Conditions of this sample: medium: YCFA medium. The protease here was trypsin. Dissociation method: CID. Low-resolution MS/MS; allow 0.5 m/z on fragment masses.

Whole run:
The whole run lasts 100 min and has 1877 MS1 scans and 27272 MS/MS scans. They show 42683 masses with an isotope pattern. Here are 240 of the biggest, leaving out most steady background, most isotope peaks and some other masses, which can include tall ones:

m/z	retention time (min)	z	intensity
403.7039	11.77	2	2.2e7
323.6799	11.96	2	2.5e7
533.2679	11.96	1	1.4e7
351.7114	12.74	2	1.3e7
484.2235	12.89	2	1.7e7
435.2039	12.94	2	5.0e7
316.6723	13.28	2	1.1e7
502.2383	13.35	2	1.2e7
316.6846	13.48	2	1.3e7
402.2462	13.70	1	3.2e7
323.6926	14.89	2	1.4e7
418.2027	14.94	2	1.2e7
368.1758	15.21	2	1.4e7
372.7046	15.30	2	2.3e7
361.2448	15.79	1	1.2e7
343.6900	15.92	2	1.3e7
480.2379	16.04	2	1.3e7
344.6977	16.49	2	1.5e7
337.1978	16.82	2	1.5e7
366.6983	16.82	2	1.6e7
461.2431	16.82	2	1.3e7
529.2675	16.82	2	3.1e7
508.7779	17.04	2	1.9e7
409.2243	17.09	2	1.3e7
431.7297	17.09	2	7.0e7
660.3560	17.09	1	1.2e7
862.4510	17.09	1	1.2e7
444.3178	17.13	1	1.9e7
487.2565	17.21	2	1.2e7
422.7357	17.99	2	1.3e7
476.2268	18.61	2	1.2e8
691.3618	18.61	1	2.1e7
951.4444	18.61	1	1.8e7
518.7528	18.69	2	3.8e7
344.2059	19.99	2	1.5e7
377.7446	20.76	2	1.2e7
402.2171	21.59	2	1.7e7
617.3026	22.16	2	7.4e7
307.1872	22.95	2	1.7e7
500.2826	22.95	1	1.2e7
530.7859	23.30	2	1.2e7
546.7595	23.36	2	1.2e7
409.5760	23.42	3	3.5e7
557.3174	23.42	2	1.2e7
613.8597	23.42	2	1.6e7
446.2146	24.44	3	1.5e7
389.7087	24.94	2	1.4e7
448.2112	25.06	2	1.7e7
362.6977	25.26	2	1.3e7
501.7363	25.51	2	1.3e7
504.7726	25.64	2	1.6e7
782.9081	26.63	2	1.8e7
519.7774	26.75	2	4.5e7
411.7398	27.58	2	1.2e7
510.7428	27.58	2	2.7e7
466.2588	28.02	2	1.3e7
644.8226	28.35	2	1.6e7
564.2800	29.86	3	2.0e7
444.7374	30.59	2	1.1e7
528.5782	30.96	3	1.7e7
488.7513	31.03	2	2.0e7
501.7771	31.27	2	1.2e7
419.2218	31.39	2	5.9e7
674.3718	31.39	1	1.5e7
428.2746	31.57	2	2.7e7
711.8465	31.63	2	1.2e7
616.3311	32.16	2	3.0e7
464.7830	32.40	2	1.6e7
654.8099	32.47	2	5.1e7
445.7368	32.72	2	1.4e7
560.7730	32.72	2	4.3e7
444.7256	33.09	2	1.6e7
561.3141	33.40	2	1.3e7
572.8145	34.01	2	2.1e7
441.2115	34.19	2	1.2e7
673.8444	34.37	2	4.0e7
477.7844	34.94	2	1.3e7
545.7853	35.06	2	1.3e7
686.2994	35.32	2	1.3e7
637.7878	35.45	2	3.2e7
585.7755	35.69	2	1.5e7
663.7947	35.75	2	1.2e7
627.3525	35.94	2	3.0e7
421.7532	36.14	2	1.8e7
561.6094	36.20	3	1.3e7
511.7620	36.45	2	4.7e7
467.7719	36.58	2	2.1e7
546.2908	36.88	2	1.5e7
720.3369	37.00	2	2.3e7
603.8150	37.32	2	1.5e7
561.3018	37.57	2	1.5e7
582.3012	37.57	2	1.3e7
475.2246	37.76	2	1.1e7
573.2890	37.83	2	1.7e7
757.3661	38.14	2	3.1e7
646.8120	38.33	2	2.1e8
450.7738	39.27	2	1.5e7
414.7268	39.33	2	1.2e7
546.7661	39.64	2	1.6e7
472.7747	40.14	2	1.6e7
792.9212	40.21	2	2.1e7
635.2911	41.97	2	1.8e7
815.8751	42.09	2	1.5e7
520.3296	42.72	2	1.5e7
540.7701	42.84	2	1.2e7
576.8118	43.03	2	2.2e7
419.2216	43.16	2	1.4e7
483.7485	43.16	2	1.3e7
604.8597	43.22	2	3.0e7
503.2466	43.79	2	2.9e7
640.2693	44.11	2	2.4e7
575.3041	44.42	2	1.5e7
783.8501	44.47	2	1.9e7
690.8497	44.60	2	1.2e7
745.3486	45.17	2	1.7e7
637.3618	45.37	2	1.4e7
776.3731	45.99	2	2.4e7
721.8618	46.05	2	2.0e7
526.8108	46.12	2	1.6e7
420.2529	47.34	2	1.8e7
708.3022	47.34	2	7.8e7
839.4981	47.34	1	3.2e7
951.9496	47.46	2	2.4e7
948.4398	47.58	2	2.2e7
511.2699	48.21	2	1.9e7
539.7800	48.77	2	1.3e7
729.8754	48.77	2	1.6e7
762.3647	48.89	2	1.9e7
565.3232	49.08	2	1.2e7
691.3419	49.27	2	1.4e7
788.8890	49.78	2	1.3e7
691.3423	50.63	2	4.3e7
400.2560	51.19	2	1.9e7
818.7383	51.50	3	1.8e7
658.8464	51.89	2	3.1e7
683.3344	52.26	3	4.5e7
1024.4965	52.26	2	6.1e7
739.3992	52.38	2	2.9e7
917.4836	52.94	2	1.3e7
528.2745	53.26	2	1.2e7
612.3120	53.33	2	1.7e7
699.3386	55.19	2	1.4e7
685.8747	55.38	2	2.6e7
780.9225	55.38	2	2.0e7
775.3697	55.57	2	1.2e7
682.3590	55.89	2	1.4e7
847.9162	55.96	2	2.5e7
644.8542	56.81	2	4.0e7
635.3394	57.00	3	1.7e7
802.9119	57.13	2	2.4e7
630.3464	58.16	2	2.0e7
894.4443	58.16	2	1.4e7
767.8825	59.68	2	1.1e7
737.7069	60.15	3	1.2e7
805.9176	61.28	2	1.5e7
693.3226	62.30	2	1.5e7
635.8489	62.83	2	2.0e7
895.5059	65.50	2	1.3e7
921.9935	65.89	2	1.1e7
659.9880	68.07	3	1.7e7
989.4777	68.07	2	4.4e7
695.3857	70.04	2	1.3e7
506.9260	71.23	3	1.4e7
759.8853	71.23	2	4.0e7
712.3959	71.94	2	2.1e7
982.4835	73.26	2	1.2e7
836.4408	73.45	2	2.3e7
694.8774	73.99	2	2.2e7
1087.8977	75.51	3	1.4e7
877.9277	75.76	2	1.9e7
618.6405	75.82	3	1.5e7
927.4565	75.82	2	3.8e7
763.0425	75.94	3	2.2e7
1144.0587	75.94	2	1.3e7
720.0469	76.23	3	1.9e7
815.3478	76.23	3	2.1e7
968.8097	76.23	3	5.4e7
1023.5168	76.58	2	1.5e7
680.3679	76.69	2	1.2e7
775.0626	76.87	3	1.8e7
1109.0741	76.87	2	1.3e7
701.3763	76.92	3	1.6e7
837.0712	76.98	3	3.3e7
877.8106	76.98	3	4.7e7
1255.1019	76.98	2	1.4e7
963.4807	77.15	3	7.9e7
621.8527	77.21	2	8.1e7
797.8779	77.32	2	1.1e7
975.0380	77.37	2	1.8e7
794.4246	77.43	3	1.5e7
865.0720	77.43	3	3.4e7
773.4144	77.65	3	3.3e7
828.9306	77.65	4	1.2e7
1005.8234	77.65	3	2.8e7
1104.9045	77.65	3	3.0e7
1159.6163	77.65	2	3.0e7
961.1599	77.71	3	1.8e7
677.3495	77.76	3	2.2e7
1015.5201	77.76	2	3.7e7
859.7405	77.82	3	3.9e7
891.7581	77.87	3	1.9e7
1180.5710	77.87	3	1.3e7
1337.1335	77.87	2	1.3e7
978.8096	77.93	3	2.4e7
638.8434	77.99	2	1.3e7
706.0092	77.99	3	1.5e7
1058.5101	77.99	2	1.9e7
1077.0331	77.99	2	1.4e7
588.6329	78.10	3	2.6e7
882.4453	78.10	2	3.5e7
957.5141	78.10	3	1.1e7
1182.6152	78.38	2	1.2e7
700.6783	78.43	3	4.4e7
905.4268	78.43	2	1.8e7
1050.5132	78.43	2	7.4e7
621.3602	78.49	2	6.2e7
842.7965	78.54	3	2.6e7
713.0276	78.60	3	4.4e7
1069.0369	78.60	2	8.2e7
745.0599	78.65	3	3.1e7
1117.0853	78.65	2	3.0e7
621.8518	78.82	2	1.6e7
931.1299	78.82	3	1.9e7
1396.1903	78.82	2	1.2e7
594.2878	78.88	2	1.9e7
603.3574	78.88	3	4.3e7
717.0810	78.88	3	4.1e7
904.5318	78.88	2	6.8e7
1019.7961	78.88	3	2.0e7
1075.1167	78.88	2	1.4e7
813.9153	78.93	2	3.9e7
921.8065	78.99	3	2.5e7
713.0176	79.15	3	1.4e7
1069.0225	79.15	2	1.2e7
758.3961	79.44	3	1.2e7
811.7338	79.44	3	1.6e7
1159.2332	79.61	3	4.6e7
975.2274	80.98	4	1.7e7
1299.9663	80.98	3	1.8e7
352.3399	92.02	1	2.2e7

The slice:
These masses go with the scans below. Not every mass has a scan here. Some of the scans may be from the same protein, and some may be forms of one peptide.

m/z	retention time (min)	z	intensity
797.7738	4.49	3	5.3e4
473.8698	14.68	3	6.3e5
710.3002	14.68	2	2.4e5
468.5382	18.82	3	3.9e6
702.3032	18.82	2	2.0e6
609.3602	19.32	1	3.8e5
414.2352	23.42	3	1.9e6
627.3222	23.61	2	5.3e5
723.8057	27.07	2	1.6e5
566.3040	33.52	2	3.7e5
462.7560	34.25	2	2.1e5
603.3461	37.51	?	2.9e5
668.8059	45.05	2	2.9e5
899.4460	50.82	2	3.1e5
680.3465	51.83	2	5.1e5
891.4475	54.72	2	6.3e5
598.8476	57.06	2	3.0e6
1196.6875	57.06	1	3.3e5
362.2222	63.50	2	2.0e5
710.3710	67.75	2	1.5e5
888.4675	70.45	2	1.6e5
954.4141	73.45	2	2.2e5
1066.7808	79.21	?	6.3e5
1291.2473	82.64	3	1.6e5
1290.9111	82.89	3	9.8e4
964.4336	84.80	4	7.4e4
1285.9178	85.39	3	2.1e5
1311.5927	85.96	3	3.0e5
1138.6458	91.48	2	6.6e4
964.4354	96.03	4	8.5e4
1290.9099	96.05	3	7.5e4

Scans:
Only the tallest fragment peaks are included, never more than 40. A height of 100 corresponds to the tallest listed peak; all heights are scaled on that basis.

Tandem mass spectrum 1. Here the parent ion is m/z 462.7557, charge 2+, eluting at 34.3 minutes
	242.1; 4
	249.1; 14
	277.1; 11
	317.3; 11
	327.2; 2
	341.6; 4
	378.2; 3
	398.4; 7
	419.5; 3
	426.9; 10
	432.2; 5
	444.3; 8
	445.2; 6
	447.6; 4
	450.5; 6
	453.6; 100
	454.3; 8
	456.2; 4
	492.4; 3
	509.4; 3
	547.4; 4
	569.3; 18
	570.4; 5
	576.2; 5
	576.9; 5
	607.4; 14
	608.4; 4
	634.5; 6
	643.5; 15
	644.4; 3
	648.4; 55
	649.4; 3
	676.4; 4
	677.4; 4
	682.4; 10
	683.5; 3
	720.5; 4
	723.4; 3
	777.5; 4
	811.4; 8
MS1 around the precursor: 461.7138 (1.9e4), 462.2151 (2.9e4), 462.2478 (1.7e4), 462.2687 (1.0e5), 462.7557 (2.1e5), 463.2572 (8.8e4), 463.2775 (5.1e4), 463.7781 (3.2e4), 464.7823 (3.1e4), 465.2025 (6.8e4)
Leading candidate: IYTDALTK
ID confidence: 80%
Alternatives: none in contention
From: Diguanylate cyclase (GGDEF) domain-containing protein (SAMN02745229_01285, A0A1M5X4G4, Butyrivibrio fibrisolvens), if the peptide is right
Labelled peaks: 453.6 prec-18^2+, 648.4 y6, 249.1 a2, 277.1 b2, 811.4 y7, 432.2 y4, 547.4 y5, 378.2 b3

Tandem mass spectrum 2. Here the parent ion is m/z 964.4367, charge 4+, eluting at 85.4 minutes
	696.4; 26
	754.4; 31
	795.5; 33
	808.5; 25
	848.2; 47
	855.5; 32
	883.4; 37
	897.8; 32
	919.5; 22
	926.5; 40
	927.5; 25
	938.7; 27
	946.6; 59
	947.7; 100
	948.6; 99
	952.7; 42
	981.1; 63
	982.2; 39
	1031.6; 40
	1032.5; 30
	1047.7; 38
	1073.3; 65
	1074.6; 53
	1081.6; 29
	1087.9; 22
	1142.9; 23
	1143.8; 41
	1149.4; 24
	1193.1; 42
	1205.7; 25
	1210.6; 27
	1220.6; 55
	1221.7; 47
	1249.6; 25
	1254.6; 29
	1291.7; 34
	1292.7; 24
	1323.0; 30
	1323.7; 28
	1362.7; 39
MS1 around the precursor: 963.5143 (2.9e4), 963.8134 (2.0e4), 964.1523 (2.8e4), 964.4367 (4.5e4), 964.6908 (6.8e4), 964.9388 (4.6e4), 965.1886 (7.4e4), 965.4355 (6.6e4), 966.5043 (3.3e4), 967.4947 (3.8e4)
Leading candidate: TALESHEDLVDLLEEVTGTDLEDMFDQITDSMDK
ID confidence: 90%
Alternatives: none in contention
From: Uncharacterized protein (SAMN02745229_04003, A0A1M6G0C2, Butyrivibrio fibrisolvens)
Labelled peaks: 981.1 y17^2+, 848.2 b15^2+, 1031.6 y18^2+, 883.4 b8, 897.8 b16^2+, 1323.0 y23^2+, 1323.7 b12, 1210.6 b11, 696.4 y6, 1205.7 b22^2+, 919.5 y8-18

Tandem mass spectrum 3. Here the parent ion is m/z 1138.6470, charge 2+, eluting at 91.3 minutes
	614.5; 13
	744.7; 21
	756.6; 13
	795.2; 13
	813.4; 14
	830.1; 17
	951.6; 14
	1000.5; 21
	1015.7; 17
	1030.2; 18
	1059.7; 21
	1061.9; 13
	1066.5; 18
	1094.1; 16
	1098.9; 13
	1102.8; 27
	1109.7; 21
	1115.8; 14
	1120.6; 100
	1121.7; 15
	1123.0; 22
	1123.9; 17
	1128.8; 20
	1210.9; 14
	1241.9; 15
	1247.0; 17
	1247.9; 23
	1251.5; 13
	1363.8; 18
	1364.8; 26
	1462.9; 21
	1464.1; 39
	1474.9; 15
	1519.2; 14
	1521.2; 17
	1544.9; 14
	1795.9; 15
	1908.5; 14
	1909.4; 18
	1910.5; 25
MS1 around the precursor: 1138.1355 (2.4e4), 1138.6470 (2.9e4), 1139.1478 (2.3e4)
Leading candidate: not identified

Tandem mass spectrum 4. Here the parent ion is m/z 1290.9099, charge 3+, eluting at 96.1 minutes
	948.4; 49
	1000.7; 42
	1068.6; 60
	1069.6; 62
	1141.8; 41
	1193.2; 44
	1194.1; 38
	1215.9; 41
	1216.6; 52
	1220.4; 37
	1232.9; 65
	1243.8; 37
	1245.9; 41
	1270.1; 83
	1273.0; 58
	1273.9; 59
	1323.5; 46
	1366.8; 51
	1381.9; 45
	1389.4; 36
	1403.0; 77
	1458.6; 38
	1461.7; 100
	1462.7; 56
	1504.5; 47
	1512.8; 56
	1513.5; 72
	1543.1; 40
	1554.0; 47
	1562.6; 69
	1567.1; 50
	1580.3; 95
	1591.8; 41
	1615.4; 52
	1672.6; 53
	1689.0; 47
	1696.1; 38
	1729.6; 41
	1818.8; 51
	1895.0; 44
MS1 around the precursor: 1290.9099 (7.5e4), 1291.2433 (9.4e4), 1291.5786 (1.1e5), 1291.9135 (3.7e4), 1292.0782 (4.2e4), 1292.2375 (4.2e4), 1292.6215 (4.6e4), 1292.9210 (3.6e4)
Leading candidate: TALESHEDLVDLLEEVTGTDLEDMFDQITDSM(+15.99)DK
ID confidence: 55%
Alternatives: none in contention
From: Uncharacterized protein (SAMN02745229_04003, A0A1M6G0C2, Butyrivibrio fibrisolvens), if the peptide is right
Labelled peaks: 1461.7 y12, 1580.3 b28^2+, 1068.6 y9, 1462.7 y12 isotope, 1818.8 y15, 948.4 b17^2+, 1323.5 b12, 1895.0 b17

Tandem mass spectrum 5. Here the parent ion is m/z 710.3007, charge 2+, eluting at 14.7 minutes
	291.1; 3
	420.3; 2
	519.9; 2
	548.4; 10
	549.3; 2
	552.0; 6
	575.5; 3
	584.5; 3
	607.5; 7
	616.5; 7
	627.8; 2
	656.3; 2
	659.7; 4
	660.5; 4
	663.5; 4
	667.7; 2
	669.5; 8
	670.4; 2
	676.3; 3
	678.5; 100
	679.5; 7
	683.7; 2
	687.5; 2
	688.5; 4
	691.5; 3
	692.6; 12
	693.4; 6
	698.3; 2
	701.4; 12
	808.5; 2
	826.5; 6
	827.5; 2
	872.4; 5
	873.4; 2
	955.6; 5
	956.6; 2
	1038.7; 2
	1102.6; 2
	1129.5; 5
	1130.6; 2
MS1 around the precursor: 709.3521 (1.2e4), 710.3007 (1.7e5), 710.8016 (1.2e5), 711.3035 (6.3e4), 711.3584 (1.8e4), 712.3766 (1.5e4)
Leading candidate: TSEM(+15.99)EYDKESGK
ID confidence: 99%
Alternatives: none in contention
From: Uncharacterized protein (SAMN02745229_04003, A0A1M6G0C2, Butyrivibrio fibrisolvens)
Labelled peaks: 701.4 prec-18^2+, 548.4 y5, 616.5 y10^2+, 826.5 y7, 552.0 y9^2+, 955.6 y8, 1129.5 b9, 872.4 b7, 663.5 y6, 291.1 y3, 1102.6 y9, 420.3 y4, 956.6 y8 isotope, 808.5 y7-18, 549.3 y5 isotope, 1130.6 b9 isotope, 873.4 b7 isotope, 827.5 y7 isotope

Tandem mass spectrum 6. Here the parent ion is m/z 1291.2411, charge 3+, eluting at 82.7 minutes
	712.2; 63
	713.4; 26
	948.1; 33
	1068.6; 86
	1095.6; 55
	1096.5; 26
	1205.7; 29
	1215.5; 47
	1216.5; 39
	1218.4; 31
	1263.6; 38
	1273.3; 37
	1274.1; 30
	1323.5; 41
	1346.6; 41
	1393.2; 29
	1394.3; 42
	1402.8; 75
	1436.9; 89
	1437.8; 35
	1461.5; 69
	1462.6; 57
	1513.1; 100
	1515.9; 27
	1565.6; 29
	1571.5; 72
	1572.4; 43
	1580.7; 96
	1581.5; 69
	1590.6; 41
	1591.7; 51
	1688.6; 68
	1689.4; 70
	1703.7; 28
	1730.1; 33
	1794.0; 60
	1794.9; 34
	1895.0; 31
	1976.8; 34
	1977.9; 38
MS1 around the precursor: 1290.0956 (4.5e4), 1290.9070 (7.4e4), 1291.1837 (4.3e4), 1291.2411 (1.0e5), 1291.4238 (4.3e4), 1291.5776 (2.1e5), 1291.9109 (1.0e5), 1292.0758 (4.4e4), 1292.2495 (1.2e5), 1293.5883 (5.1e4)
Leading candidate: unassigned

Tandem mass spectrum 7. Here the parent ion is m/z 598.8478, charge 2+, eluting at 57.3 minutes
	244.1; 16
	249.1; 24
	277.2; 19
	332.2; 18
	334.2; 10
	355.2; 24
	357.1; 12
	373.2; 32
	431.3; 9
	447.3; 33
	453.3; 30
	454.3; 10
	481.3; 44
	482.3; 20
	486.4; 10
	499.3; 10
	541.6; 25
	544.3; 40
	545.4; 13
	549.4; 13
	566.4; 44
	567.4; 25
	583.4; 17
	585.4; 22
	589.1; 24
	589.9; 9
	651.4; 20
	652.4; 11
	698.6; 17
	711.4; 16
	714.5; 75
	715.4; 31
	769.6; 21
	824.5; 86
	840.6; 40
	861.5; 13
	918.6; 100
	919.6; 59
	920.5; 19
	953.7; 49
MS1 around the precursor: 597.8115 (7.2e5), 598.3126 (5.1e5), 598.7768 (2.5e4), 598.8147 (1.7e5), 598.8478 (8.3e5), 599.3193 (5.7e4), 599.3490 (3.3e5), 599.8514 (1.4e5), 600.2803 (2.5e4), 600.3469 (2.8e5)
Leading candidate: DQIAAIVLEPK
ID confidence: 99%
Alternatives: none in contention
From: Uncharacterized protein (SAMN02745229_04003, A0A1M6G0C2, Butyrivibrio fibrisolvens)
Labelled peaks: 824.5 b8, 953.7 y9, 481.3 b5-18, 840.6 y8, 373.2 y3, 541.6 y10^2+, 355.2 y3-18, 585.4 y5, 769.6 y7, 698.6 y6, 244.1 b2 or y2, 711.4 b7, 357.1 b3, 499.3 b5, 486.4 y4

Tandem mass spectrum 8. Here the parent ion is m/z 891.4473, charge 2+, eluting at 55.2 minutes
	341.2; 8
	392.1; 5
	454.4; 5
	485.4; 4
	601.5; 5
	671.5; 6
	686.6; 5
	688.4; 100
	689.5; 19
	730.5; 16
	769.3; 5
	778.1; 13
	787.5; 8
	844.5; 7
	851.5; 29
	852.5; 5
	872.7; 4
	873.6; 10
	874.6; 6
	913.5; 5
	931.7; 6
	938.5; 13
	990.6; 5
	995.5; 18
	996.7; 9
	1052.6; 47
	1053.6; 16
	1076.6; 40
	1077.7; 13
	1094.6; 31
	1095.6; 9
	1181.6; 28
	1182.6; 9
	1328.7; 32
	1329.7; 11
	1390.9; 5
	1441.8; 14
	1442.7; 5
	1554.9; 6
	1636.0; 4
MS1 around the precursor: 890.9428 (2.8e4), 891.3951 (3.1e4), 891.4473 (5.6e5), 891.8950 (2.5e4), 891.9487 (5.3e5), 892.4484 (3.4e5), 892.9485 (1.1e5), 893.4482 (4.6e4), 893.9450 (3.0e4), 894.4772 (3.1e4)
Leading candidate: VQILFEGGSYPAQNMK
ID confidence: 99%
Alternatives: none in contention
From: Uncharacterized protein (SAMN02745229_04003, A0A1M6G0C2, Butyrivibrio fibrisolvens)
Labelled peaks: 688.4 y6, 1052.6 y10, 1076.6 b10-18, 1328.7 y12, 1094.6 b10, 851.5 y7, 1181.6 y11, 689.5 y6 isotope, 995.5 y9, 730.5 b6, 1053.6 y10 isotope, 1441.8 y13, 938.5 y8, 778.1 y14^2+, 1077.7 b10-18 isotope, 1329.7 y12 isotope, 1095.6 b10 isotope, 1182.6 y11 isotope, 996.7 y9 isotope, 341.2 b3, 787.5 b7, 844.5 b8, 1554.9 y14, 671.5 y6-17, 931.7 b9, 852.5 y7 isotope, 1442.7 y13 isotope, 1390.9 b13, 392.1 y3, 913.5 b9-18, 454.4 b4, 601.5 b5, 1636.0 b15

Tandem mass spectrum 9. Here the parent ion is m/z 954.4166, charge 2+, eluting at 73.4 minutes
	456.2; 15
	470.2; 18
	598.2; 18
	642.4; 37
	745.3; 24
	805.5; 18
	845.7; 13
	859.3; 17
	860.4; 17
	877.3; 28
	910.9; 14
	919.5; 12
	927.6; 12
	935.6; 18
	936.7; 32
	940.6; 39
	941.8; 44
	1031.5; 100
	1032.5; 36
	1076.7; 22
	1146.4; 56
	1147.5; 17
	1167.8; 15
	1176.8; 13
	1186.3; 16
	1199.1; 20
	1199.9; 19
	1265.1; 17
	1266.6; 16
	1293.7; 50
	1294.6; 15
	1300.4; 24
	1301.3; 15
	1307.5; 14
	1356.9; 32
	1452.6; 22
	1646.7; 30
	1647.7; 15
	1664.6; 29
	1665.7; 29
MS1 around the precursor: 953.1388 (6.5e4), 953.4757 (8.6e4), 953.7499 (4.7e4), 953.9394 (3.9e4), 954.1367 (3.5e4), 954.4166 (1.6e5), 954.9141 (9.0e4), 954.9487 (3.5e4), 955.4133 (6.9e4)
Leading candidate: QGDWQFDPEYWPDPK
ID confidence: 99%
Alternatives: none in contention
From: Alpha-D-xyloside xylohydrolase (SAMN02745229_02850, A0A1M5ZZU1, Butyrivibrio fibrisolvens)
Labelled peaks: 1031.5 y8, 1146.4 y9, 1293.7 y10, 642.4 y5, 1032.5 y8 isotope, 1646.7 b13-18, 1665.7 b13 isotope, 1664.6 b13, 877.3 b7, 745.3 b6-17, 1452.6 b11, 470.2 b4-17, 598.2 b5-17, 805.5 y6, 1147.5 y9 isotope, 859.3 b7-18, 1266.6 b10, 1294.6 y10 isotope, 456.2 y4

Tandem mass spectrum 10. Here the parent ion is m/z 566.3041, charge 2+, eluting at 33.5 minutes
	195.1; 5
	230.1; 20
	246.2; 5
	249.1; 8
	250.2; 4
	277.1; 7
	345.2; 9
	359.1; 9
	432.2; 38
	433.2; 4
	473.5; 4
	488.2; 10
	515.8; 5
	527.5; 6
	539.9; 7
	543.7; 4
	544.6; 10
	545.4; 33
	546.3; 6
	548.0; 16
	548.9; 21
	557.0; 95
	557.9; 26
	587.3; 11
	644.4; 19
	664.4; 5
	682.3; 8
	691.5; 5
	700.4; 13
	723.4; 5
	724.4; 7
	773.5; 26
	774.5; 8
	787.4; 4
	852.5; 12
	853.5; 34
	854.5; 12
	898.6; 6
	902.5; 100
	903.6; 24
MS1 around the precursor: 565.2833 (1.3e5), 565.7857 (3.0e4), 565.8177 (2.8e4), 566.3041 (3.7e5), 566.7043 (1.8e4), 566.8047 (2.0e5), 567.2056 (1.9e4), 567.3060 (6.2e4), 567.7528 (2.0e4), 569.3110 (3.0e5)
Leading candidate: TQEEVLSVAR
ID confidence: 99%
Alternatives: none in contention
From: Alpha-D-xyloside xylohydrolase (SAMN02745229_02850, A0A1M5ZZU1, Butyrivibrio fibrisolvens)
Labelled peaks: 902.5 y8, 557.0 prec-18^2+, 432.2 y4, 545.4 y5, 773.5 y7, 903.6 y8 isotope, 230.1 b2, 644.4 y6, 700.4 b6, 587.3 b5, 488.2 b4, 345.2 y3, 359.1 b3, 774.5 y7 isotope, 682.3 b6-18, 546.3 y5 isotope, 527.5 y5-18, 246.2 y2, 515.8 y9^2+, 787.4 b7, 433.2 y4 isotope

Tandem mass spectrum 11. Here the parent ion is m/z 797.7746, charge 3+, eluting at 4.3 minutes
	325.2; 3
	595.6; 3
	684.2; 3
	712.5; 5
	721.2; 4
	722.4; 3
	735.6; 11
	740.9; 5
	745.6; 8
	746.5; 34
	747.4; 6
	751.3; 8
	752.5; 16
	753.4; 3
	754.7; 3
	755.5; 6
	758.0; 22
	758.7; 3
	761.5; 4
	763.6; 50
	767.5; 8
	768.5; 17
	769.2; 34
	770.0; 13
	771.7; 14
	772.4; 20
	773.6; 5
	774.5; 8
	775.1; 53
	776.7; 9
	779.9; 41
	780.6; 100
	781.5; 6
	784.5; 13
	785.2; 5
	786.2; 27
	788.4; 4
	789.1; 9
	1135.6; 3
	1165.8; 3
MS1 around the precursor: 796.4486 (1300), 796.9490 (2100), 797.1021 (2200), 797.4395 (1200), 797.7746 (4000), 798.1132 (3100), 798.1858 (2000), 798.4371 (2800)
Leading candidate: unknown

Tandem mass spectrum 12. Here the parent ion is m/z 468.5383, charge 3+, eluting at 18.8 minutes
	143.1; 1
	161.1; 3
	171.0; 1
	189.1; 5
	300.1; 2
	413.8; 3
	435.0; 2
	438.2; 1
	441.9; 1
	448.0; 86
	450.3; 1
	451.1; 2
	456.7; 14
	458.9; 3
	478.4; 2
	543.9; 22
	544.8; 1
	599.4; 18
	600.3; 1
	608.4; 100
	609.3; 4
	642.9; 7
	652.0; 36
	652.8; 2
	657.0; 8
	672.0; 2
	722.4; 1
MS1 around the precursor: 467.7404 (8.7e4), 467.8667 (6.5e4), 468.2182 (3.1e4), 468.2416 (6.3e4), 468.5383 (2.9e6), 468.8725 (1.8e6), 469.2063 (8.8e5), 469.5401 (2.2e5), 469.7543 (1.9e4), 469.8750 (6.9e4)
Leading candidate: TSEMEYDKESGK
ID confidence: 99%
Alternatives: none in contention
From: Uncharacterized protein (SAMN02745229_04003, A0A1M6G0C2, Butyrivibrio fibrisolvens)
Labelled peaks: 608.4 y10^2+, 652.0 y11^2+, 543.9 y9^2+, 599.4 y10-18^2+, 642.9 y11-18^2+, 189.1 b2, 413.8 y7^2+, 161.1 a2, 435.0 y11^3+, 300.1 b3-18

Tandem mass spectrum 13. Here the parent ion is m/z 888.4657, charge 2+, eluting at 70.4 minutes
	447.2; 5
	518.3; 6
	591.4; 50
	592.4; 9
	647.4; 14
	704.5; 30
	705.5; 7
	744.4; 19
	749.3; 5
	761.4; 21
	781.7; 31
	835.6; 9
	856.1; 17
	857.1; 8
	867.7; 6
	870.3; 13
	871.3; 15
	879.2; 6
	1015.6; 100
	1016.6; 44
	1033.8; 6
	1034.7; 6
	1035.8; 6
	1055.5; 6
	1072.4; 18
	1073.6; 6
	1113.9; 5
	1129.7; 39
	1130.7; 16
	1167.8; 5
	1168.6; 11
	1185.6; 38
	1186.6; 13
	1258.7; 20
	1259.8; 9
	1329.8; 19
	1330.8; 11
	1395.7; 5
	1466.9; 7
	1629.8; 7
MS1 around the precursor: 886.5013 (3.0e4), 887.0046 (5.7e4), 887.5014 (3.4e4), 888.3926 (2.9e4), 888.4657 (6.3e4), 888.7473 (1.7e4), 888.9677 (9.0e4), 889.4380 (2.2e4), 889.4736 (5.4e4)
Leading candidate: ADFIAENPDVLPLAYK
ID confidence: 99%
Alternatives: none in contention
From: Radical SAM superfamily enzyme YgiQ, UPF0313 family (SAMN02745229_00935, A0A1M5W6Y0, Butyrivibrio fibrisolvens)
Labelled peaks: 1015.6 y9, 591.4 y5, 1016.6 y9 isotope, 1129.7 y10, 1185.6 b11, 704.5 y6, 761.4 b7, 1258.7 y11, 1329.8 y12, 744.4 b7-17, 1072.4 b10, 1130.7 y10 isotope, 647.4 b6, 1186.6 b11 isotope, 1330.8 y12 isotope, 1168.6 b11-17, 592.4 y5 isotope, 1259.8 y11 isotope, 1466.9 b14, 1629.8 b15, 705.5 y6 isotope, 1073.6 b10 isotope, 1055.5 b10-17, 518.3 b5, 1395.7 b13, 1167.8 b11-18, 447.2 b4

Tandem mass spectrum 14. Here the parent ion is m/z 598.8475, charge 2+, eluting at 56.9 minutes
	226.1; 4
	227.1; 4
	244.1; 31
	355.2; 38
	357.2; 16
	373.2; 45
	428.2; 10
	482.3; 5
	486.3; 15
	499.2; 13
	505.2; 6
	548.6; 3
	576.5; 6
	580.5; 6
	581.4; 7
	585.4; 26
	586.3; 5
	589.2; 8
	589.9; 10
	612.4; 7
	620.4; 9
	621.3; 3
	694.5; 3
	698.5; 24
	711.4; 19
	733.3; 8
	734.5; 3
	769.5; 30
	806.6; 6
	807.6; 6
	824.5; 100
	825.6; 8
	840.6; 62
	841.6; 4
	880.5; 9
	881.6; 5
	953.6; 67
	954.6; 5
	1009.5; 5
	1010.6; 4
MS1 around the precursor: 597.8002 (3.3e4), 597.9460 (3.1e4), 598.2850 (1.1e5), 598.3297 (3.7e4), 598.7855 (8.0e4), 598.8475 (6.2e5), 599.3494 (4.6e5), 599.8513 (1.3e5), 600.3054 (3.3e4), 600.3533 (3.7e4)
The same precursor as scan 7 and at about the same time. Recurring here: scan 7's b8, y3, y4, y5, y6, y7, y8 and y9.
Leading candidate: DQIAAIVLEPK
ID confidence: 99%
Alternatives: none in contention
From: Uncharacterized protein (SAMN02745229_04003, A0A1M6G0C2, Butyrivibrio fibrisolvens)
Labelled peaks: 824.5 b8, 953.6 y9, 840.6 y8, 373.2 y3, 355.2 y3-18, 244.1 b2 or y2, 769.5 y7, 585.4 y5, 698.5 y6, 711.4 b7, 357.2 b3, 486.3 y4, 499.2 b5, 428.2 b4, 589.9 prec-18^2+, 825.6 b8 isotope, 612.4 b6, 806.6 b8-18, 586.3 y5 isotope, 482.3 b5-17, 954.6 y9 isotope, 226.1 b2-18, 841.6 y8 isotope, 694.5 b7-17

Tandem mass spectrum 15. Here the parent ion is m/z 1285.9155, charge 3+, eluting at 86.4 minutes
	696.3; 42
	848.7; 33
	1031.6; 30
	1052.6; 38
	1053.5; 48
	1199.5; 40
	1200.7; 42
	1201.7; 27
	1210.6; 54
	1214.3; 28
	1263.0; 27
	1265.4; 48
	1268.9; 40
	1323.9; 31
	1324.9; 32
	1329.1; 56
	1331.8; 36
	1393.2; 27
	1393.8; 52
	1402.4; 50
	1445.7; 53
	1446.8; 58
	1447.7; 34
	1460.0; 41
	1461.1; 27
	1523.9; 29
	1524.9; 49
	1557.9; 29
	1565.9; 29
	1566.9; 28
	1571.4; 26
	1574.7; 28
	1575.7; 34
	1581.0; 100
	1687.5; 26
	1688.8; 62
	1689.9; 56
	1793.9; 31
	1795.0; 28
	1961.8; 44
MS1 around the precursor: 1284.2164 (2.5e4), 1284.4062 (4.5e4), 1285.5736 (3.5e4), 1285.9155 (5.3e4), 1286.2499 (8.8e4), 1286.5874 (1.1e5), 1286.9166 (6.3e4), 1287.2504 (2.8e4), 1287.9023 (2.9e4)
Leading candidate: TALESHEDLVDLLEEVTGTDLEDMFDQITDSMDK via the M+1 peak
ID confidence: 70%
Alternatives: TALESHEDLVDLLEEVTGTDLEDMFDQ(+0.98)ITDSMDK (5%)
From: Uncharacterized protein (SAMN02745229_04003, A0A1M6G0C2, Butyrivibrio fibrisolvens), if the peptide is right
Labelled peaks, assuming the first: 1446.8 y12 isotope, 1210.6 b11, 1445.7 y12, 1402.4 b25^2+, 696.3 y6, 1460.0 b26^2+, 1199.5 y10, 1052.6 y9, 1793.9 b16, 1031.6 y18^2+, 1565.9 b14, 1523.9 b27^2+, 1566.9 b14 isotope, 1574.7 y13, 1795.0 b16 isotope, 1263.0 b23^2+, 1393.2 b25-18^2+, 1687.5 y14, 1571.4 b28-18^2+

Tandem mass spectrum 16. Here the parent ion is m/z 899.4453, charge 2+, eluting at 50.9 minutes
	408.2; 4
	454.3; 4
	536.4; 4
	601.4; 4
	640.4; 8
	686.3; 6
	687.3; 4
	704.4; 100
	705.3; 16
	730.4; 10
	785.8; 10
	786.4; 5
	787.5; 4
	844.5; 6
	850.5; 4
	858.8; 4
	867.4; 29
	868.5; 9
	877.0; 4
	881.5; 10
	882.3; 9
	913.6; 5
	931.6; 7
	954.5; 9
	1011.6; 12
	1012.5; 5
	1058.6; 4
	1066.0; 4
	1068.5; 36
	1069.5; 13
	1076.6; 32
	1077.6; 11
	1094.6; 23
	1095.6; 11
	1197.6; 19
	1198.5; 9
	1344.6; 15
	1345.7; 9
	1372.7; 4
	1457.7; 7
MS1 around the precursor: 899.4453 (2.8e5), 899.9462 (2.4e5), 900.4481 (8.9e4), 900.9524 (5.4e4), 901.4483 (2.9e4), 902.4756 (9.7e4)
Against scan 8, this peptide measures about 16.00 Da heavier. The peaks in common include that scan's b4, b5, b6, b7, b8, b9 and b10. Shifted by that mass: scan 8's y3 to 408.2, y6 to 704.4, y7 to 867.4, y8 to 954.5, y9 to 1011.6.
Leading candidate: VQILFEGGSYPAQNM(+15.99)K
ID confidence: 99%
Alternatives: none in contention
From: Uncharacterized protein (SAMN02745229_04003, A0A1M6G0C2, Butyrivibrio fibrisolvens)
Labelled peaks: 704.4 y6, 1068.5 y10, 1076.6 b10-18, 867.4 y7, 1094.6 b10, 1197.6 y11, 705.3 y6 isotope, 1344.6 y12, 1069.5 y10 isotope, 1011.6 y9, 1095.6 b10 isotope, 730.4 b6, 1345.7 y12 isotope, 954.5 y8, 868.5 y7 isotope, 1198.5 y11 isotope, 1457.7 y13, 931.6 b9, 686.3 y6-18, 844.5 b8, 913.6 b9-18, 1012.5 y9 isotope, 601.4 b5, 454.3 b4, 850.5 y7-17, 408.2 y3, 787.5 b7, 536.4 y4, 1372.7 b13-18

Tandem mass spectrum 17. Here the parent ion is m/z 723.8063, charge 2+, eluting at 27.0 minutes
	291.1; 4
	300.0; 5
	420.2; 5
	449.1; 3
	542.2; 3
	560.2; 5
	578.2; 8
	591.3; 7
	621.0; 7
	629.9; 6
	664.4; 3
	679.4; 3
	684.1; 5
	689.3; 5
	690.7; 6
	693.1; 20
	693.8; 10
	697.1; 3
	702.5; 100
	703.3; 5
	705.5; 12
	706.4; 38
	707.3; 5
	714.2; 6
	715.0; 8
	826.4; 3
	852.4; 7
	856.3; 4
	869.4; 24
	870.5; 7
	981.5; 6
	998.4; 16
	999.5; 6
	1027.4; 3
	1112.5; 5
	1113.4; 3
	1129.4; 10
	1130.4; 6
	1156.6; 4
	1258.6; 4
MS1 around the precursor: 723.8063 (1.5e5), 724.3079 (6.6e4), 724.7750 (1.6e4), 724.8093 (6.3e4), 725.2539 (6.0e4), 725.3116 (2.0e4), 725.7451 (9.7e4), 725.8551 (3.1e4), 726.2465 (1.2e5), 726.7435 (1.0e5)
Against scan 5, this peptide measures about 27.01 Da heavier. Shared peaks include scan 5's y3 and y4. Moved by the same mass, divided by the ion's charge: that scan's y9 to 1129.4, y10^2+ to 629.9.
Leading candidate: TSEMEYDK(+43.01)ESGK
ID confidence: 90%
Alternatives: none in contention
From: Uncharacterized protein (SAMN02745229_04003, A0A1M6G0C2, Butyrivibrio fibrisolvens)
Labelled peaks: 706.4 y6, 869.4 y7, 998.4 y8, 1129.4 y9, 715.0 prec-18^2+, 578.2 b5, 852.4 y7-17, 870.5 y7 isotope, 591.3 y5, 629.9 y10^2+, 1130.4 y9 isotope, 999.5 y8 isotope, 981.5 y8-17, 689.3 y6-17, 420.2 y4, 1112.5 y9-17, 560.2 b5-18, 707.3 y6 isotope, 300.0 b3-18, 291.1 y3, 856.3 b7, 1258.6 y10, 1027.4 b8, 1113.4 y9-17 isotope, 449.1 b4

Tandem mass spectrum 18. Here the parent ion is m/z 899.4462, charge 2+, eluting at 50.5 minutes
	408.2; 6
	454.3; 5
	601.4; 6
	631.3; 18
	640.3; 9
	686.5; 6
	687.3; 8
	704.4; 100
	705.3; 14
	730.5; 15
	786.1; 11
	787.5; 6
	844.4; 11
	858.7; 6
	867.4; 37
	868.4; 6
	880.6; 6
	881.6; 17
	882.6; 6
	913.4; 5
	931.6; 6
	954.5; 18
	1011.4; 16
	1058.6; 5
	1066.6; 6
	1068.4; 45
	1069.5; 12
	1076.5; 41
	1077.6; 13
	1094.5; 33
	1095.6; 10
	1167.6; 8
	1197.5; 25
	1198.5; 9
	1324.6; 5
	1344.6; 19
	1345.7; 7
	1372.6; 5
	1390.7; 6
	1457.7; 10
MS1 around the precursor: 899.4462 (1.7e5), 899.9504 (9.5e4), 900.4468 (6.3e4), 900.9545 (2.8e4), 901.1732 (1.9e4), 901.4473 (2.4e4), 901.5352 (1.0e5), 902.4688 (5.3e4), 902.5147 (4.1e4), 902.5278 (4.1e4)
The same precursor as scan 16 and at about the same time. Shared peaks include that scan's y6, y7, y8, y9, y10, y11, y12 and y13.
Leading candidate: VQILFEGGSYPAQNM(+15.99)K
ID confidence: 99%
Alternatives: none in contention
From: Uncharacterized protein (SAMN02745229_04003, A0A1M6G0C2, Butyrivibrio fibrisolvens)
Labelled peaks: 704.4 y6, 1068.4 y10, 1076.5 b10-18, 867.4 y7, 1094.5 b10, 1197.5 y11, 1344.6 y12, 954.5 y8, 1011.4 y9, 730.5 b6, 705.3 y6 isotope, 1077.6 b10-18 isotope, 1069.5 y10 isotope, 786.1 y14^2+, 844.4 b8, 1095.6 b10 isotope, 1457.7 y13, 1198.5 y11 isotope, 687.3 y6-17, 1345.7 y12 isotope, 408.2 y3, 1066.6 a10, 931.6 b9, 1390.7 b13, 686.5 y6-18, 868.4 y7 isotope, 787.5 b7, 601.4 b5, 1372.6 b13-18, 454.3 b4, 913.4 b9-18

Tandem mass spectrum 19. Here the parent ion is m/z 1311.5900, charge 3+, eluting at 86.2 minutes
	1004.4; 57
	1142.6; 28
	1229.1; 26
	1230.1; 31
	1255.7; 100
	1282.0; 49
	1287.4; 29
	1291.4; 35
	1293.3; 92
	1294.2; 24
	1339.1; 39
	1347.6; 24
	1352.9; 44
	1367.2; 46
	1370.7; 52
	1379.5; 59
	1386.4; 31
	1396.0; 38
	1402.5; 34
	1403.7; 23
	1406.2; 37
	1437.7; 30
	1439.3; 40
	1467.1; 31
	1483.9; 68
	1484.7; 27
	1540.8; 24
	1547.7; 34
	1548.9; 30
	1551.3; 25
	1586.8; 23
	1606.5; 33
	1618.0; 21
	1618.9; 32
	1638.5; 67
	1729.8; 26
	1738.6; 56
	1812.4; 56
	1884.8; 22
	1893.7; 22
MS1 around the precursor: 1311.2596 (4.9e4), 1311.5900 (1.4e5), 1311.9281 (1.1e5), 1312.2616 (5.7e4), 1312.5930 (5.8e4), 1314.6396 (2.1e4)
Leading candidate: IEKIEIDDDALDLGN(+0.98)ADEDELEEFAEDVESLFSGF
ID confidence: 70%
Alternatives: none in contention
From: Uncharacterized protein (SAMN02745229_04003, A0A1M6G0C2, Butyrivibrio fibrisolvens), if the peptide is right
Labelled peaks: 1255.7 b11, 1483.9 b13, 1812.4 b32^2+, 1370.7 b12, 1367.2 b24^2+, 1467.1 b26^2+, 1142.6 b10, 1229.1 b22^2+, 1729.8 b31-18^2+, 1347.6 y12, 1540.8 b14, 1884.8 b34^2+

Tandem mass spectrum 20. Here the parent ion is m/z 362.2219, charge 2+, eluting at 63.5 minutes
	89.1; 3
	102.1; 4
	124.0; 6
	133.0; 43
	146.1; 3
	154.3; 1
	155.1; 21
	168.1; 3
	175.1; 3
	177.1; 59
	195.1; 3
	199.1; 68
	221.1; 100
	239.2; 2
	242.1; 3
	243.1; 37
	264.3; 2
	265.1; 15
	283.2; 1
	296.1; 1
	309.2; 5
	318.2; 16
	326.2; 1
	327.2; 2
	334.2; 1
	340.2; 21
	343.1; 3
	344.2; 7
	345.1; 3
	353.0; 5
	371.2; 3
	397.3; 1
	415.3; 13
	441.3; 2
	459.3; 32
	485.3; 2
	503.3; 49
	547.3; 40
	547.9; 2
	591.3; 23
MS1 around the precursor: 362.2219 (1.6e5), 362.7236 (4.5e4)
Leading candidate: unknown

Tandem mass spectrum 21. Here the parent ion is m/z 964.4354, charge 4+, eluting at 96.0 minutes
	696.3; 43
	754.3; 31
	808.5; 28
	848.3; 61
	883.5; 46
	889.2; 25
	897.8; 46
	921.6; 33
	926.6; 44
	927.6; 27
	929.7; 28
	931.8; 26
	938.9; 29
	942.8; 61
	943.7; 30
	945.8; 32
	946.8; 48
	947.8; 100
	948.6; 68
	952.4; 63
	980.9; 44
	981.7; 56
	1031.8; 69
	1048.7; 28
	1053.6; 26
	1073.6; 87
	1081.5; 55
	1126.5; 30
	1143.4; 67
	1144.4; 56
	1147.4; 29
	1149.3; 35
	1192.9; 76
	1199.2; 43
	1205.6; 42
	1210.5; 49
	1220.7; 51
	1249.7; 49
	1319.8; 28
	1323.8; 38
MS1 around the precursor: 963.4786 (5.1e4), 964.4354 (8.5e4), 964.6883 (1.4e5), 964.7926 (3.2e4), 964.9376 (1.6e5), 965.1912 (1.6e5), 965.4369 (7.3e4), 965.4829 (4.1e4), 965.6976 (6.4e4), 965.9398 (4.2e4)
The same precursor as scan 2, but 11 min later. Shared peaks include scan 2's b8, b22^2+, y6, y17^2+ and y18^2+.
Leading candidate: TALESHEDLVDLLEEVTGTDLEDMFDQITDSMDK
ID confidence: 90%
Alternatives: none in contention
From: Uncharacterized protein (SAMN02745229_04003, A0A1M6G0C2, Butyrivibrio fibrisolvens)
Labelled peaks: 1031.8 y18^2+, 883.5 b8, 980.9 y17^2+, 696.3 y6, 1205.6 b22^2+, 938.9 b17-18^2+, 1319.8 b24-18^2+

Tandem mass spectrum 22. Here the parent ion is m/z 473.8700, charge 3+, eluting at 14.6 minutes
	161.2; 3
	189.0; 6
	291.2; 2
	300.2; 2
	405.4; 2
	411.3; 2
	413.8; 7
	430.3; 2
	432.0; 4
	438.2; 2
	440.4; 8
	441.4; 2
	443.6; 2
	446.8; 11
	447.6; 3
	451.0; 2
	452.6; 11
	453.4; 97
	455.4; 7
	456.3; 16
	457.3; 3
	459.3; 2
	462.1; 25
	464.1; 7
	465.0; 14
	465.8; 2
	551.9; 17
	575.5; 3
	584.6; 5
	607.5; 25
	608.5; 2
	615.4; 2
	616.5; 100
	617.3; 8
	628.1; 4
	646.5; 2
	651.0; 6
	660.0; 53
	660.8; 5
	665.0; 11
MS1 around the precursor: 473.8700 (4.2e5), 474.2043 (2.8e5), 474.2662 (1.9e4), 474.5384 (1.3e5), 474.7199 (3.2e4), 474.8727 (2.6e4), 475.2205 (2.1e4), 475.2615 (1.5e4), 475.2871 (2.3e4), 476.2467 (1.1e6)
Relative to scan 12, the neutral mass is about 16.00 Da heavier. Shared peaks include scan 12's b2 and y7^2+. Shifted by that mass, divided by the ion's charge: that scan's y9^2+ to 551.9, y10^2+ to 616.5, y11^2+ to 660.0.
Leading candidate: TSEM(+15.99)EYDKESGK
ID confidence: 99%
Alternatives: none in contention
From: Uncharacterized protein (SAMN02745229_04003, A0A1M6G0C2, Butyrivibrio fibrisolvens)
Labelled peaks: 616.5 y10^2+, 660.0 y11^2+, 607.5 y10-18^2+, 551.9 y9^2+, 465.0 b4, 413.8 y7^2+, 189.0 b2, 161.2 a2

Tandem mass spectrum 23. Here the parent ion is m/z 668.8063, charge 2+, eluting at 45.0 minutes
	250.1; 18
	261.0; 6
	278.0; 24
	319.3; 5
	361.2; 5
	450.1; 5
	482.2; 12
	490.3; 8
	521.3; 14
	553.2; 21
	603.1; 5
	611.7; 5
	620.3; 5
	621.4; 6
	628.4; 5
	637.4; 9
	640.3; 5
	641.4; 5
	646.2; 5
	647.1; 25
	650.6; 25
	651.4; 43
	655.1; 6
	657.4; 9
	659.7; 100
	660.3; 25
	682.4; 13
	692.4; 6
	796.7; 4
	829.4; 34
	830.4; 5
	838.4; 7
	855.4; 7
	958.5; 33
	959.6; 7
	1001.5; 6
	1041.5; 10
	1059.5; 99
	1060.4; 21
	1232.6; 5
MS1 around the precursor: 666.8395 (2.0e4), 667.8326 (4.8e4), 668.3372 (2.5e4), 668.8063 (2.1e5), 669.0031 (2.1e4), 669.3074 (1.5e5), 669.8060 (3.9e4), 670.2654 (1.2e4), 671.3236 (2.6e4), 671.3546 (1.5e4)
Leading candidate: NYTEFEAYATK
ID confidence: 99%
Alternatives: none in contention
From: Alpha-D-xyloside xylohydrolase (SAMN02745229_02850, A0A1M5ZZU1, Butyrivibrio fibrisolvens)
Labelled peaks: 659.7 prec-18^2+, 1059.5 y9, 829.4 y7, 958.5 y8, 278.0 b2, 1060.4 y9 isotope, 553.2 y5, 250.1 a2, 521.3 y9-18^2+, 682.4 y6, 482.2 y4, 1041.5 y9-18, 637.4 b5-18, 490.3 b4-18, 959.6 y8 isotope, 838.4 b7-17, 855.4 b7, 655.1 b5, 1001.5 b8-17, 261.0 b2-17, 361.2 b3-18, 611.7 y10^2+, 319.3 y3, 830.4 y7 isotope

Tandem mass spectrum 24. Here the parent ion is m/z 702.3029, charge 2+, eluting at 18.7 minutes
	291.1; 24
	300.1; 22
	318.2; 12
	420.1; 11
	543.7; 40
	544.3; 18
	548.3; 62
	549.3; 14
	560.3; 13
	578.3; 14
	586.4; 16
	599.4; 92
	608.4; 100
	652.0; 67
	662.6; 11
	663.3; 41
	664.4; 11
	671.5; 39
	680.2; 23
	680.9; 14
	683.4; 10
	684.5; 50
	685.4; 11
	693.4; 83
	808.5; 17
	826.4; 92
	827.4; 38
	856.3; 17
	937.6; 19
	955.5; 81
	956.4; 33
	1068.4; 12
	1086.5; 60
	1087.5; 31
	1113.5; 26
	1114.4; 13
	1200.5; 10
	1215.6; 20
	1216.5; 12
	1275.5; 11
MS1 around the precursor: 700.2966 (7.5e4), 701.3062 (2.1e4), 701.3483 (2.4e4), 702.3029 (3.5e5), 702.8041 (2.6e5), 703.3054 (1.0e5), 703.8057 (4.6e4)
Same neutral mass as scan 12, at another charge and at about the same time. Shared peaks include that scan's y9^2+, y10^2+ and y11^2+.
Leading candidate: TSEMEYDKESGK
ID confidence: 99%
Alternatives: none in contention
From: Uncharacterized protein (SAMN02745229_04003, A0A1M6G0C2, Butyrivibrio fibrisolvens)
Labelled peaks: 608.4 y10^2+, 826.4 y7, 693.4 prec-18^2+, 955.5 y8, 652.0 y11^2+, 548.3 y5, 1086.5 y9, 663.3 y6, 543.7 y9^2+, 827.4 y7 isotope, 956.4 y8 isotope, 1087.5 y9 isotope, 1113.5 b9, 291.1 y3, 300.1 b3-18, 1215.6 y10, 808.5 y7-18, 856.3 b7, 549.3 y5 isotope, 578.3 b5, 1114.4 b9 isotope, 560.3 b5-18, 318.2 b3, 1068.4 y9-18, 1216.5 y10 isotope, 420.1 y4, 664.4 y6 isotope, 1200.5 b10

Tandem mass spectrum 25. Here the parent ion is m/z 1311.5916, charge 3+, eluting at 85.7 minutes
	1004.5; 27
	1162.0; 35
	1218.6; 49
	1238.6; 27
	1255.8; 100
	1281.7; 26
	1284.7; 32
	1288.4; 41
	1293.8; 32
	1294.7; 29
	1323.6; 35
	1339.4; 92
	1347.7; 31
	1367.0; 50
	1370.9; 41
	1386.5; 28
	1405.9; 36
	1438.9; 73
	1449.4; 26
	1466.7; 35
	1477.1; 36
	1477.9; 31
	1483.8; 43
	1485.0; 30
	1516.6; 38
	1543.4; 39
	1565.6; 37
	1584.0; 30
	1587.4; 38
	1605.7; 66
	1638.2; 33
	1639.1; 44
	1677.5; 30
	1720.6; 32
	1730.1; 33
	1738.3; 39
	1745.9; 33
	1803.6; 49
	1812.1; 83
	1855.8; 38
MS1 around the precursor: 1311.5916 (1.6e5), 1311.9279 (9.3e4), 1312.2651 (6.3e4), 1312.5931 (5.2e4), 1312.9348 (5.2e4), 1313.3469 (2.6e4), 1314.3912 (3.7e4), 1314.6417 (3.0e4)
Leading candidate: IEKIEIDDDALDLGNADEDELEEFAEDVESLFSGF via the M+1 peak
ID confidence: 75%
Alternatives: IEKIEIDDDALDLGN(+0.98)ADEDELEEFAEDVESLFSGF (15%)
From: Uncharacterized protein (SAMN02745229_04003, A0A1M6G0C2, Butyrivibrio fibrisolvens)
Labelled peaks, assuming the first: 1255.8 b11, 1812.1 b32^2+, 1605.7 y14, 1367.0 b24^2+, 1483.8 b13, 1370.9 b12, 1738.3 b31^2+, 1855.8 b33^2+, 1466.7 b26^2+, 1638.2 b29^2+, 1347.7 y12, 1485.0 b13 isotope, 1238.6 b11-17

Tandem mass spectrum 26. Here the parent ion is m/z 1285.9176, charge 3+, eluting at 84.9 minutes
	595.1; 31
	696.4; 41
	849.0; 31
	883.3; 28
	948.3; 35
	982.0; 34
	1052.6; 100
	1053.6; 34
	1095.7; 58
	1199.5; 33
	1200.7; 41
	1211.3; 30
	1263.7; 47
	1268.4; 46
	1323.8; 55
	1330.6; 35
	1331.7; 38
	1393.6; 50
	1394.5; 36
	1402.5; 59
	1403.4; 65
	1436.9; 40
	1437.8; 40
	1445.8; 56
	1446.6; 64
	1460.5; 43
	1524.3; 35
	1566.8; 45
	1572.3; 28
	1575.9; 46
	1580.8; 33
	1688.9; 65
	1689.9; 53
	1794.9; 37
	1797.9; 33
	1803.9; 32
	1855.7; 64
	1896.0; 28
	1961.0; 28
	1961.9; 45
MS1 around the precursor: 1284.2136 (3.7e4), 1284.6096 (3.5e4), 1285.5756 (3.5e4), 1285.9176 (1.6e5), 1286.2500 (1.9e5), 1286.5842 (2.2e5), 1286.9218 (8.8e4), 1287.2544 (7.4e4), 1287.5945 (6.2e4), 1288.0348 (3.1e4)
Leading candidate: unassigned

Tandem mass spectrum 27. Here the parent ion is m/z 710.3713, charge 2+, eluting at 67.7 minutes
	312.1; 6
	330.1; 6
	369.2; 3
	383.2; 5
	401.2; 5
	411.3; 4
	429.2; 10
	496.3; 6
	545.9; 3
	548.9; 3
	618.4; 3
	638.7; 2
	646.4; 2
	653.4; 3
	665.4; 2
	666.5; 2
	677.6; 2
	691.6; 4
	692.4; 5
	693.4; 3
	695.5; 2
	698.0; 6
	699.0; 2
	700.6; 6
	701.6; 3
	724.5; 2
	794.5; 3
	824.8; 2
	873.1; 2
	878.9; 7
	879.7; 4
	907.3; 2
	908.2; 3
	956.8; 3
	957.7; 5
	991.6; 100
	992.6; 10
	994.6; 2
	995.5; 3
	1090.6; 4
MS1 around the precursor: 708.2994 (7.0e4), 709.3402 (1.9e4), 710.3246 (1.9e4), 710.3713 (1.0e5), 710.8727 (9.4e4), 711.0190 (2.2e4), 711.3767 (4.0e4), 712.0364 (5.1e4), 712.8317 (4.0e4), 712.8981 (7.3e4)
Leading candidate: ESLVPYIDELNK
ID confidence: 90%
Alternatives: none in contention
From: Alpha-D-xyloside xylohydrolase (SAMN02745229_02850, A0A1M5ZZU1, Butyrivibrio fibrisolvens)
Labelled peaks: 991.6 y8, 992.6 y8 isotope, 429.2 b4, 496.3 y8^2+, 312.1 b3-18, 330.1 b3, 401.2 a4, 1090.6 y9, 411.3 b4-18, 618.4 y5, 545.9 y9^2+

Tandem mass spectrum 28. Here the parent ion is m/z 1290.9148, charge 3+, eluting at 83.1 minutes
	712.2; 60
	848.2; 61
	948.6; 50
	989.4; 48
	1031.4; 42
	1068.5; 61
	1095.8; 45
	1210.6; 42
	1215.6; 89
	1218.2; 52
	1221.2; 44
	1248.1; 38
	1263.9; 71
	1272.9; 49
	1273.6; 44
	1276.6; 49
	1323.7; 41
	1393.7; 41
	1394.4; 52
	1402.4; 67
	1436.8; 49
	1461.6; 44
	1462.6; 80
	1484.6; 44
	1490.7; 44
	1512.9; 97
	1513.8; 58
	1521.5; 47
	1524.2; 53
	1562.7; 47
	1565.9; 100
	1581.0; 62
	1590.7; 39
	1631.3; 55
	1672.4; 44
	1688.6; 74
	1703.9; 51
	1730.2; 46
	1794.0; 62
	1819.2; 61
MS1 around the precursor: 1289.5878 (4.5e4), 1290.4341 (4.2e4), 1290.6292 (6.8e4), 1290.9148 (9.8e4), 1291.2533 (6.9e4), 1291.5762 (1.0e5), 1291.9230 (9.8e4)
Compared with scan 2, the neutral mass is about 16.00 Da heavier. The peaks in common include that scan's b11, b12 and b15^2+. Shifted by that mass: scan 2's y6 to 712.2.
Leading candidate: TALESHEDLVDLLEEVTGTDLEDMFDQITDSM(+15.99)DK
ID confidence: 90%
Alternatives: none in contention
From: Uncharacterized protein (SAMN02745229_04003, A0A1M6G0C2, Butyrivibrio fibrisolvens)
Labelled peaks: 1565.9 b14, 1215.6 y10, 1688.6 b30^2+, 1402.4 b25^2+, 1794.0 b16, 1068.5 y9, 848.2 b15^2+, 712.2 y6, 1524.2 b27^2+, 1218.2 y21^2+, 1703.9 y14, 1436.8 b13, 1095.8 b10, 1461.6 y12, 1210.6 b11, 1323.7 b12, 1590.7 y13

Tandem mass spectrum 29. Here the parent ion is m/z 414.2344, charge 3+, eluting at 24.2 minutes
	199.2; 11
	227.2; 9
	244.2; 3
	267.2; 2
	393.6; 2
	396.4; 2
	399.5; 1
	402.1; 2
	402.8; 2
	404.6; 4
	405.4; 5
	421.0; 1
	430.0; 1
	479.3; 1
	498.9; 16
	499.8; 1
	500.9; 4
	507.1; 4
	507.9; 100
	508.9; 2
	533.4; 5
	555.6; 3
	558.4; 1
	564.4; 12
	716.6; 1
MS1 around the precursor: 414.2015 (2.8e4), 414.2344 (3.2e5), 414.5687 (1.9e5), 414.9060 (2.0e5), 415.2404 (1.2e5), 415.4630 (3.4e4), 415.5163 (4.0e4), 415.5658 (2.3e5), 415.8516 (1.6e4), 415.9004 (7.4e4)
Leading candidate: LIRAM(+15.99)IQDHK
ID confidence: 60%
Alternatives: none in contention
From: Part of AAA domain-containing protein (SAMN02745229_01193, A0A1M5X0T5, Butyrivibrio fibrisolvens), if the peptide is right
Labelled peaks: 507.9 y8^2+, 498.9 y8-18^2+, 564.4 y9^2+, 199.2 a2, 227.2 b2

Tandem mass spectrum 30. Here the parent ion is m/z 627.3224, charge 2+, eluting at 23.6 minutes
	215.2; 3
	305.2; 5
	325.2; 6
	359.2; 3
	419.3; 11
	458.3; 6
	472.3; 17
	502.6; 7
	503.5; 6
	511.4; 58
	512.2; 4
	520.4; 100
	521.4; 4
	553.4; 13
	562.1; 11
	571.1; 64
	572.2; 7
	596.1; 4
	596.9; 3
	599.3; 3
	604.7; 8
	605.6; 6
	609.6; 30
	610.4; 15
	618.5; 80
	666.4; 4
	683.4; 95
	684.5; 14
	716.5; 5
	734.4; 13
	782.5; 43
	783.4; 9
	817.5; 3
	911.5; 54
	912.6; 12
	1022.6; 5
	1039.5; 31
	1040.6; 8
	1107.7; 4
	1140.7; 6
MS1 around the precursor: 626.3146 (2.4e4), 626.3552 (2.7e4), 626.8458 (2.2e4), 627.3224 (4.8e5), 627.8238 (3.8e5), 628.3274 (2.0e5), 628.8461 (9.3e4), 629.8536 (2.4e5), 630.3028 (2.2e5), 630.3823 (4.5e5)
Leading candidate: ITQEVYTNGTK
ID confidence: 99%
Alternatives: none in contention
From: Uncharacterized protein (SAMN02745229_04003, A0A1M6G0C2, Butyrivibrio fibrisolvens)
Labelled peaks: 520.4 y5, 683.4 y6, 618.5 prec-18^2+, 571.1 y10^2+, 511.4 y9-18^2+, 911.5 y8, 782.5 y7, 1039.5 y9, 472.3 b4, 684.5 y6 isotope, 734.4 b6, 553.4 b5-18, 912.6 y8 isotope, 419.3 y4, 562.1 y10-18^2+, 783.4 y7 isotope, 1040.6 y9 isotope, 325.2 b3-18, 1140.7 y10, 1022.6 y9-17, 305.2 y3, 716.5 b6-18, 1107.7 b10, 521.4 y5 isotope, 666.4 y6-17, 215.2 b2, 817.5 b7-18

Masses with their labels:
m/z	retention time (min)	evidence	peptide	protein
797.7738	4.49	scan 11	no label	-
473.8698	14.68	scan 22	TSEM(+15.99)EYDKESGK	Uncharacterized protein (A0A1M6G0C2)
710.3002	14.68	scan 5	TSEM(+15.99)EYDKESGK	Uncharacterized protein (A0A1M6G0C2)
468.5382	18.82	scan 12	TSEMEYDKESGK	Uncharacterized protein (A0A1M6G0C2)
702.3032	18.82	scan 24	TSEMEYDKESGK	Uncharacterized protein (A0A1M6G0C2)
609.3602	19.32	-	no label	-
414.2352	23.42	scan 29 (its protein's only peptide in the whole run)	LIRAM(+15.99)IQDHK (uncertain)	Part of AAA domain-containing protein (A0A1M5X0T5), if the peptide is right (rests on one peptide)
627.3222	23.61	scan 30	ITQEVYTNGTK	Uncharacterized protein (A0A1M6G0C2)
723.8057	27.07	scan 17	TSEMEYDK(+43.01)ESGK	Uncharacterized protein (A0A1M6G0C2)
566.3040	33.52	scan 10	TQEEVLSVAR	Alpha-D-xyloside xylohydrolase (A0A1M5ZZU1)
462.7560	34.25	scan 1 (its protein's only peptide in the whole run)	IYTDALTK (uncertain)	Diguanylate cyclase (GGDEF) domain-containing protein (A0A1M5X4G4), if the peptide is right (rests on one peptide)
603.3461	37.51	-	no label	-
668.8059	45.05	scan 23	NYTEFEAYATK	Alpha-D-xyloside xylohydrolase (A0A1M5ZZU1)
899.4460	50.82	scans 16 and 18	VQILFEGGSYPAQNM(+15.99)K	Uncharacterized protein (A0A1M6G0C2)
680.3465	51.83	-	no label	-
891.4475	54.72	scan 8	VQILFEGGSYPAQNMK	Uncharacterized protein (A0A1M6G0C2)
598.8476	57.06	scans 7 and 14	DQIAAIVLEPK	Uncharacterized protein (A0A1M6G0C2)
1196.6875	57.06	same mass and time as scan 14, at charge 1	DQIAAIVLEPK	Uncharacterized protein (A0A1M6G0C2)
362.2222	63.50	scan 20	no label	-
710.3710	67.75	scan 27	ESLVPYIDELNK	Alpha-D-xyloside xylohydrolase (A0A1M5ZZU1)
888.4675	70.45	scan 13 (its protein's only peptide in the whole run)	ADFIAENPDVLPLAYK	Radical SAM superfamily enzyme YgiQ, UPF0313 family (A0A1M5W6Y0) (rests on one peptide)
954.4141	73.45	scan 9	QGDWQFDPEYWPDPK	Alpha-D-xyloside xylohydrolase (A0A1M5ZZU1)
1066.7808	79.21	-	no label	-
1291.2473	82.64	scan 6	no label	-
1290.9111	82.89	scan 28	TALESHEDLVDLLEEVTGTDLEDMFDQITDSM(+15.99)DK	Uncharacterized protein (A0A1M6G0C2)
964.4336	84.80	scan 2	TALESHEDLVDLLEEVTGTDLEDMFDQITDSMDK	Uncharacterized protein (A0A1M6G0C2)
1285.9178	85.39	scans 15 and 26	TALESHEDLVDLLEEVTGTDLEDMFDQITDSMDK via the M+1 peak (uncertain)	Uncharacterized protein (A0A1M6G0C2), if the peptide is right
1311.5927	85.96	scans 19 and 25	IEKIEIDDDALDLGNADEDELEEFAEDVESLFSGF via the M+1 peak (uncertain)	Uncharacterized protein (A0A1M6G0C2)
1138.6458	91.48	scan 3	no label	-
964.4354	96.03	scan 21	TALESHEDLVDLLEEVTGTDLEDMFDQITDSMDK	Uncharacterized protein (A0A1M6G0C2)
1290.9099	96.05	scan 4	TALESHEDLVDLLEEVTGTDLEDMFDQITDSM(+15.99)DK (uncertain)	Uncharacterized protein (A0A1M6G0C2), if the peptide is right

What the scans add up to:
- Scans 2, 5, 7, 8, 12, 14, 16, 17, 18, 21, 22, 24, 25, 28 and 30: 6 peptides of Uncharacterized protein (SAMN02745229_04003, A0A1M6G0C2, Butyrivibrio fibrisolvens). These scans cover residues 282-315, 328-338, 343-358, 378-400 and 461-495 of its 495 residues. Scans 4, 15 and 19 may belong here too.
- Scans 9, 10, 23 and 27: 4 peptides of Alpha-D-xyloside xylohydrolase (SAMN02745229_02850, A0A1M5ZZU1, Butyrivibrio fibrisolvens). These scans cover residues 193-203, 248-257, 279-293 and 562-573 of its 661 residues.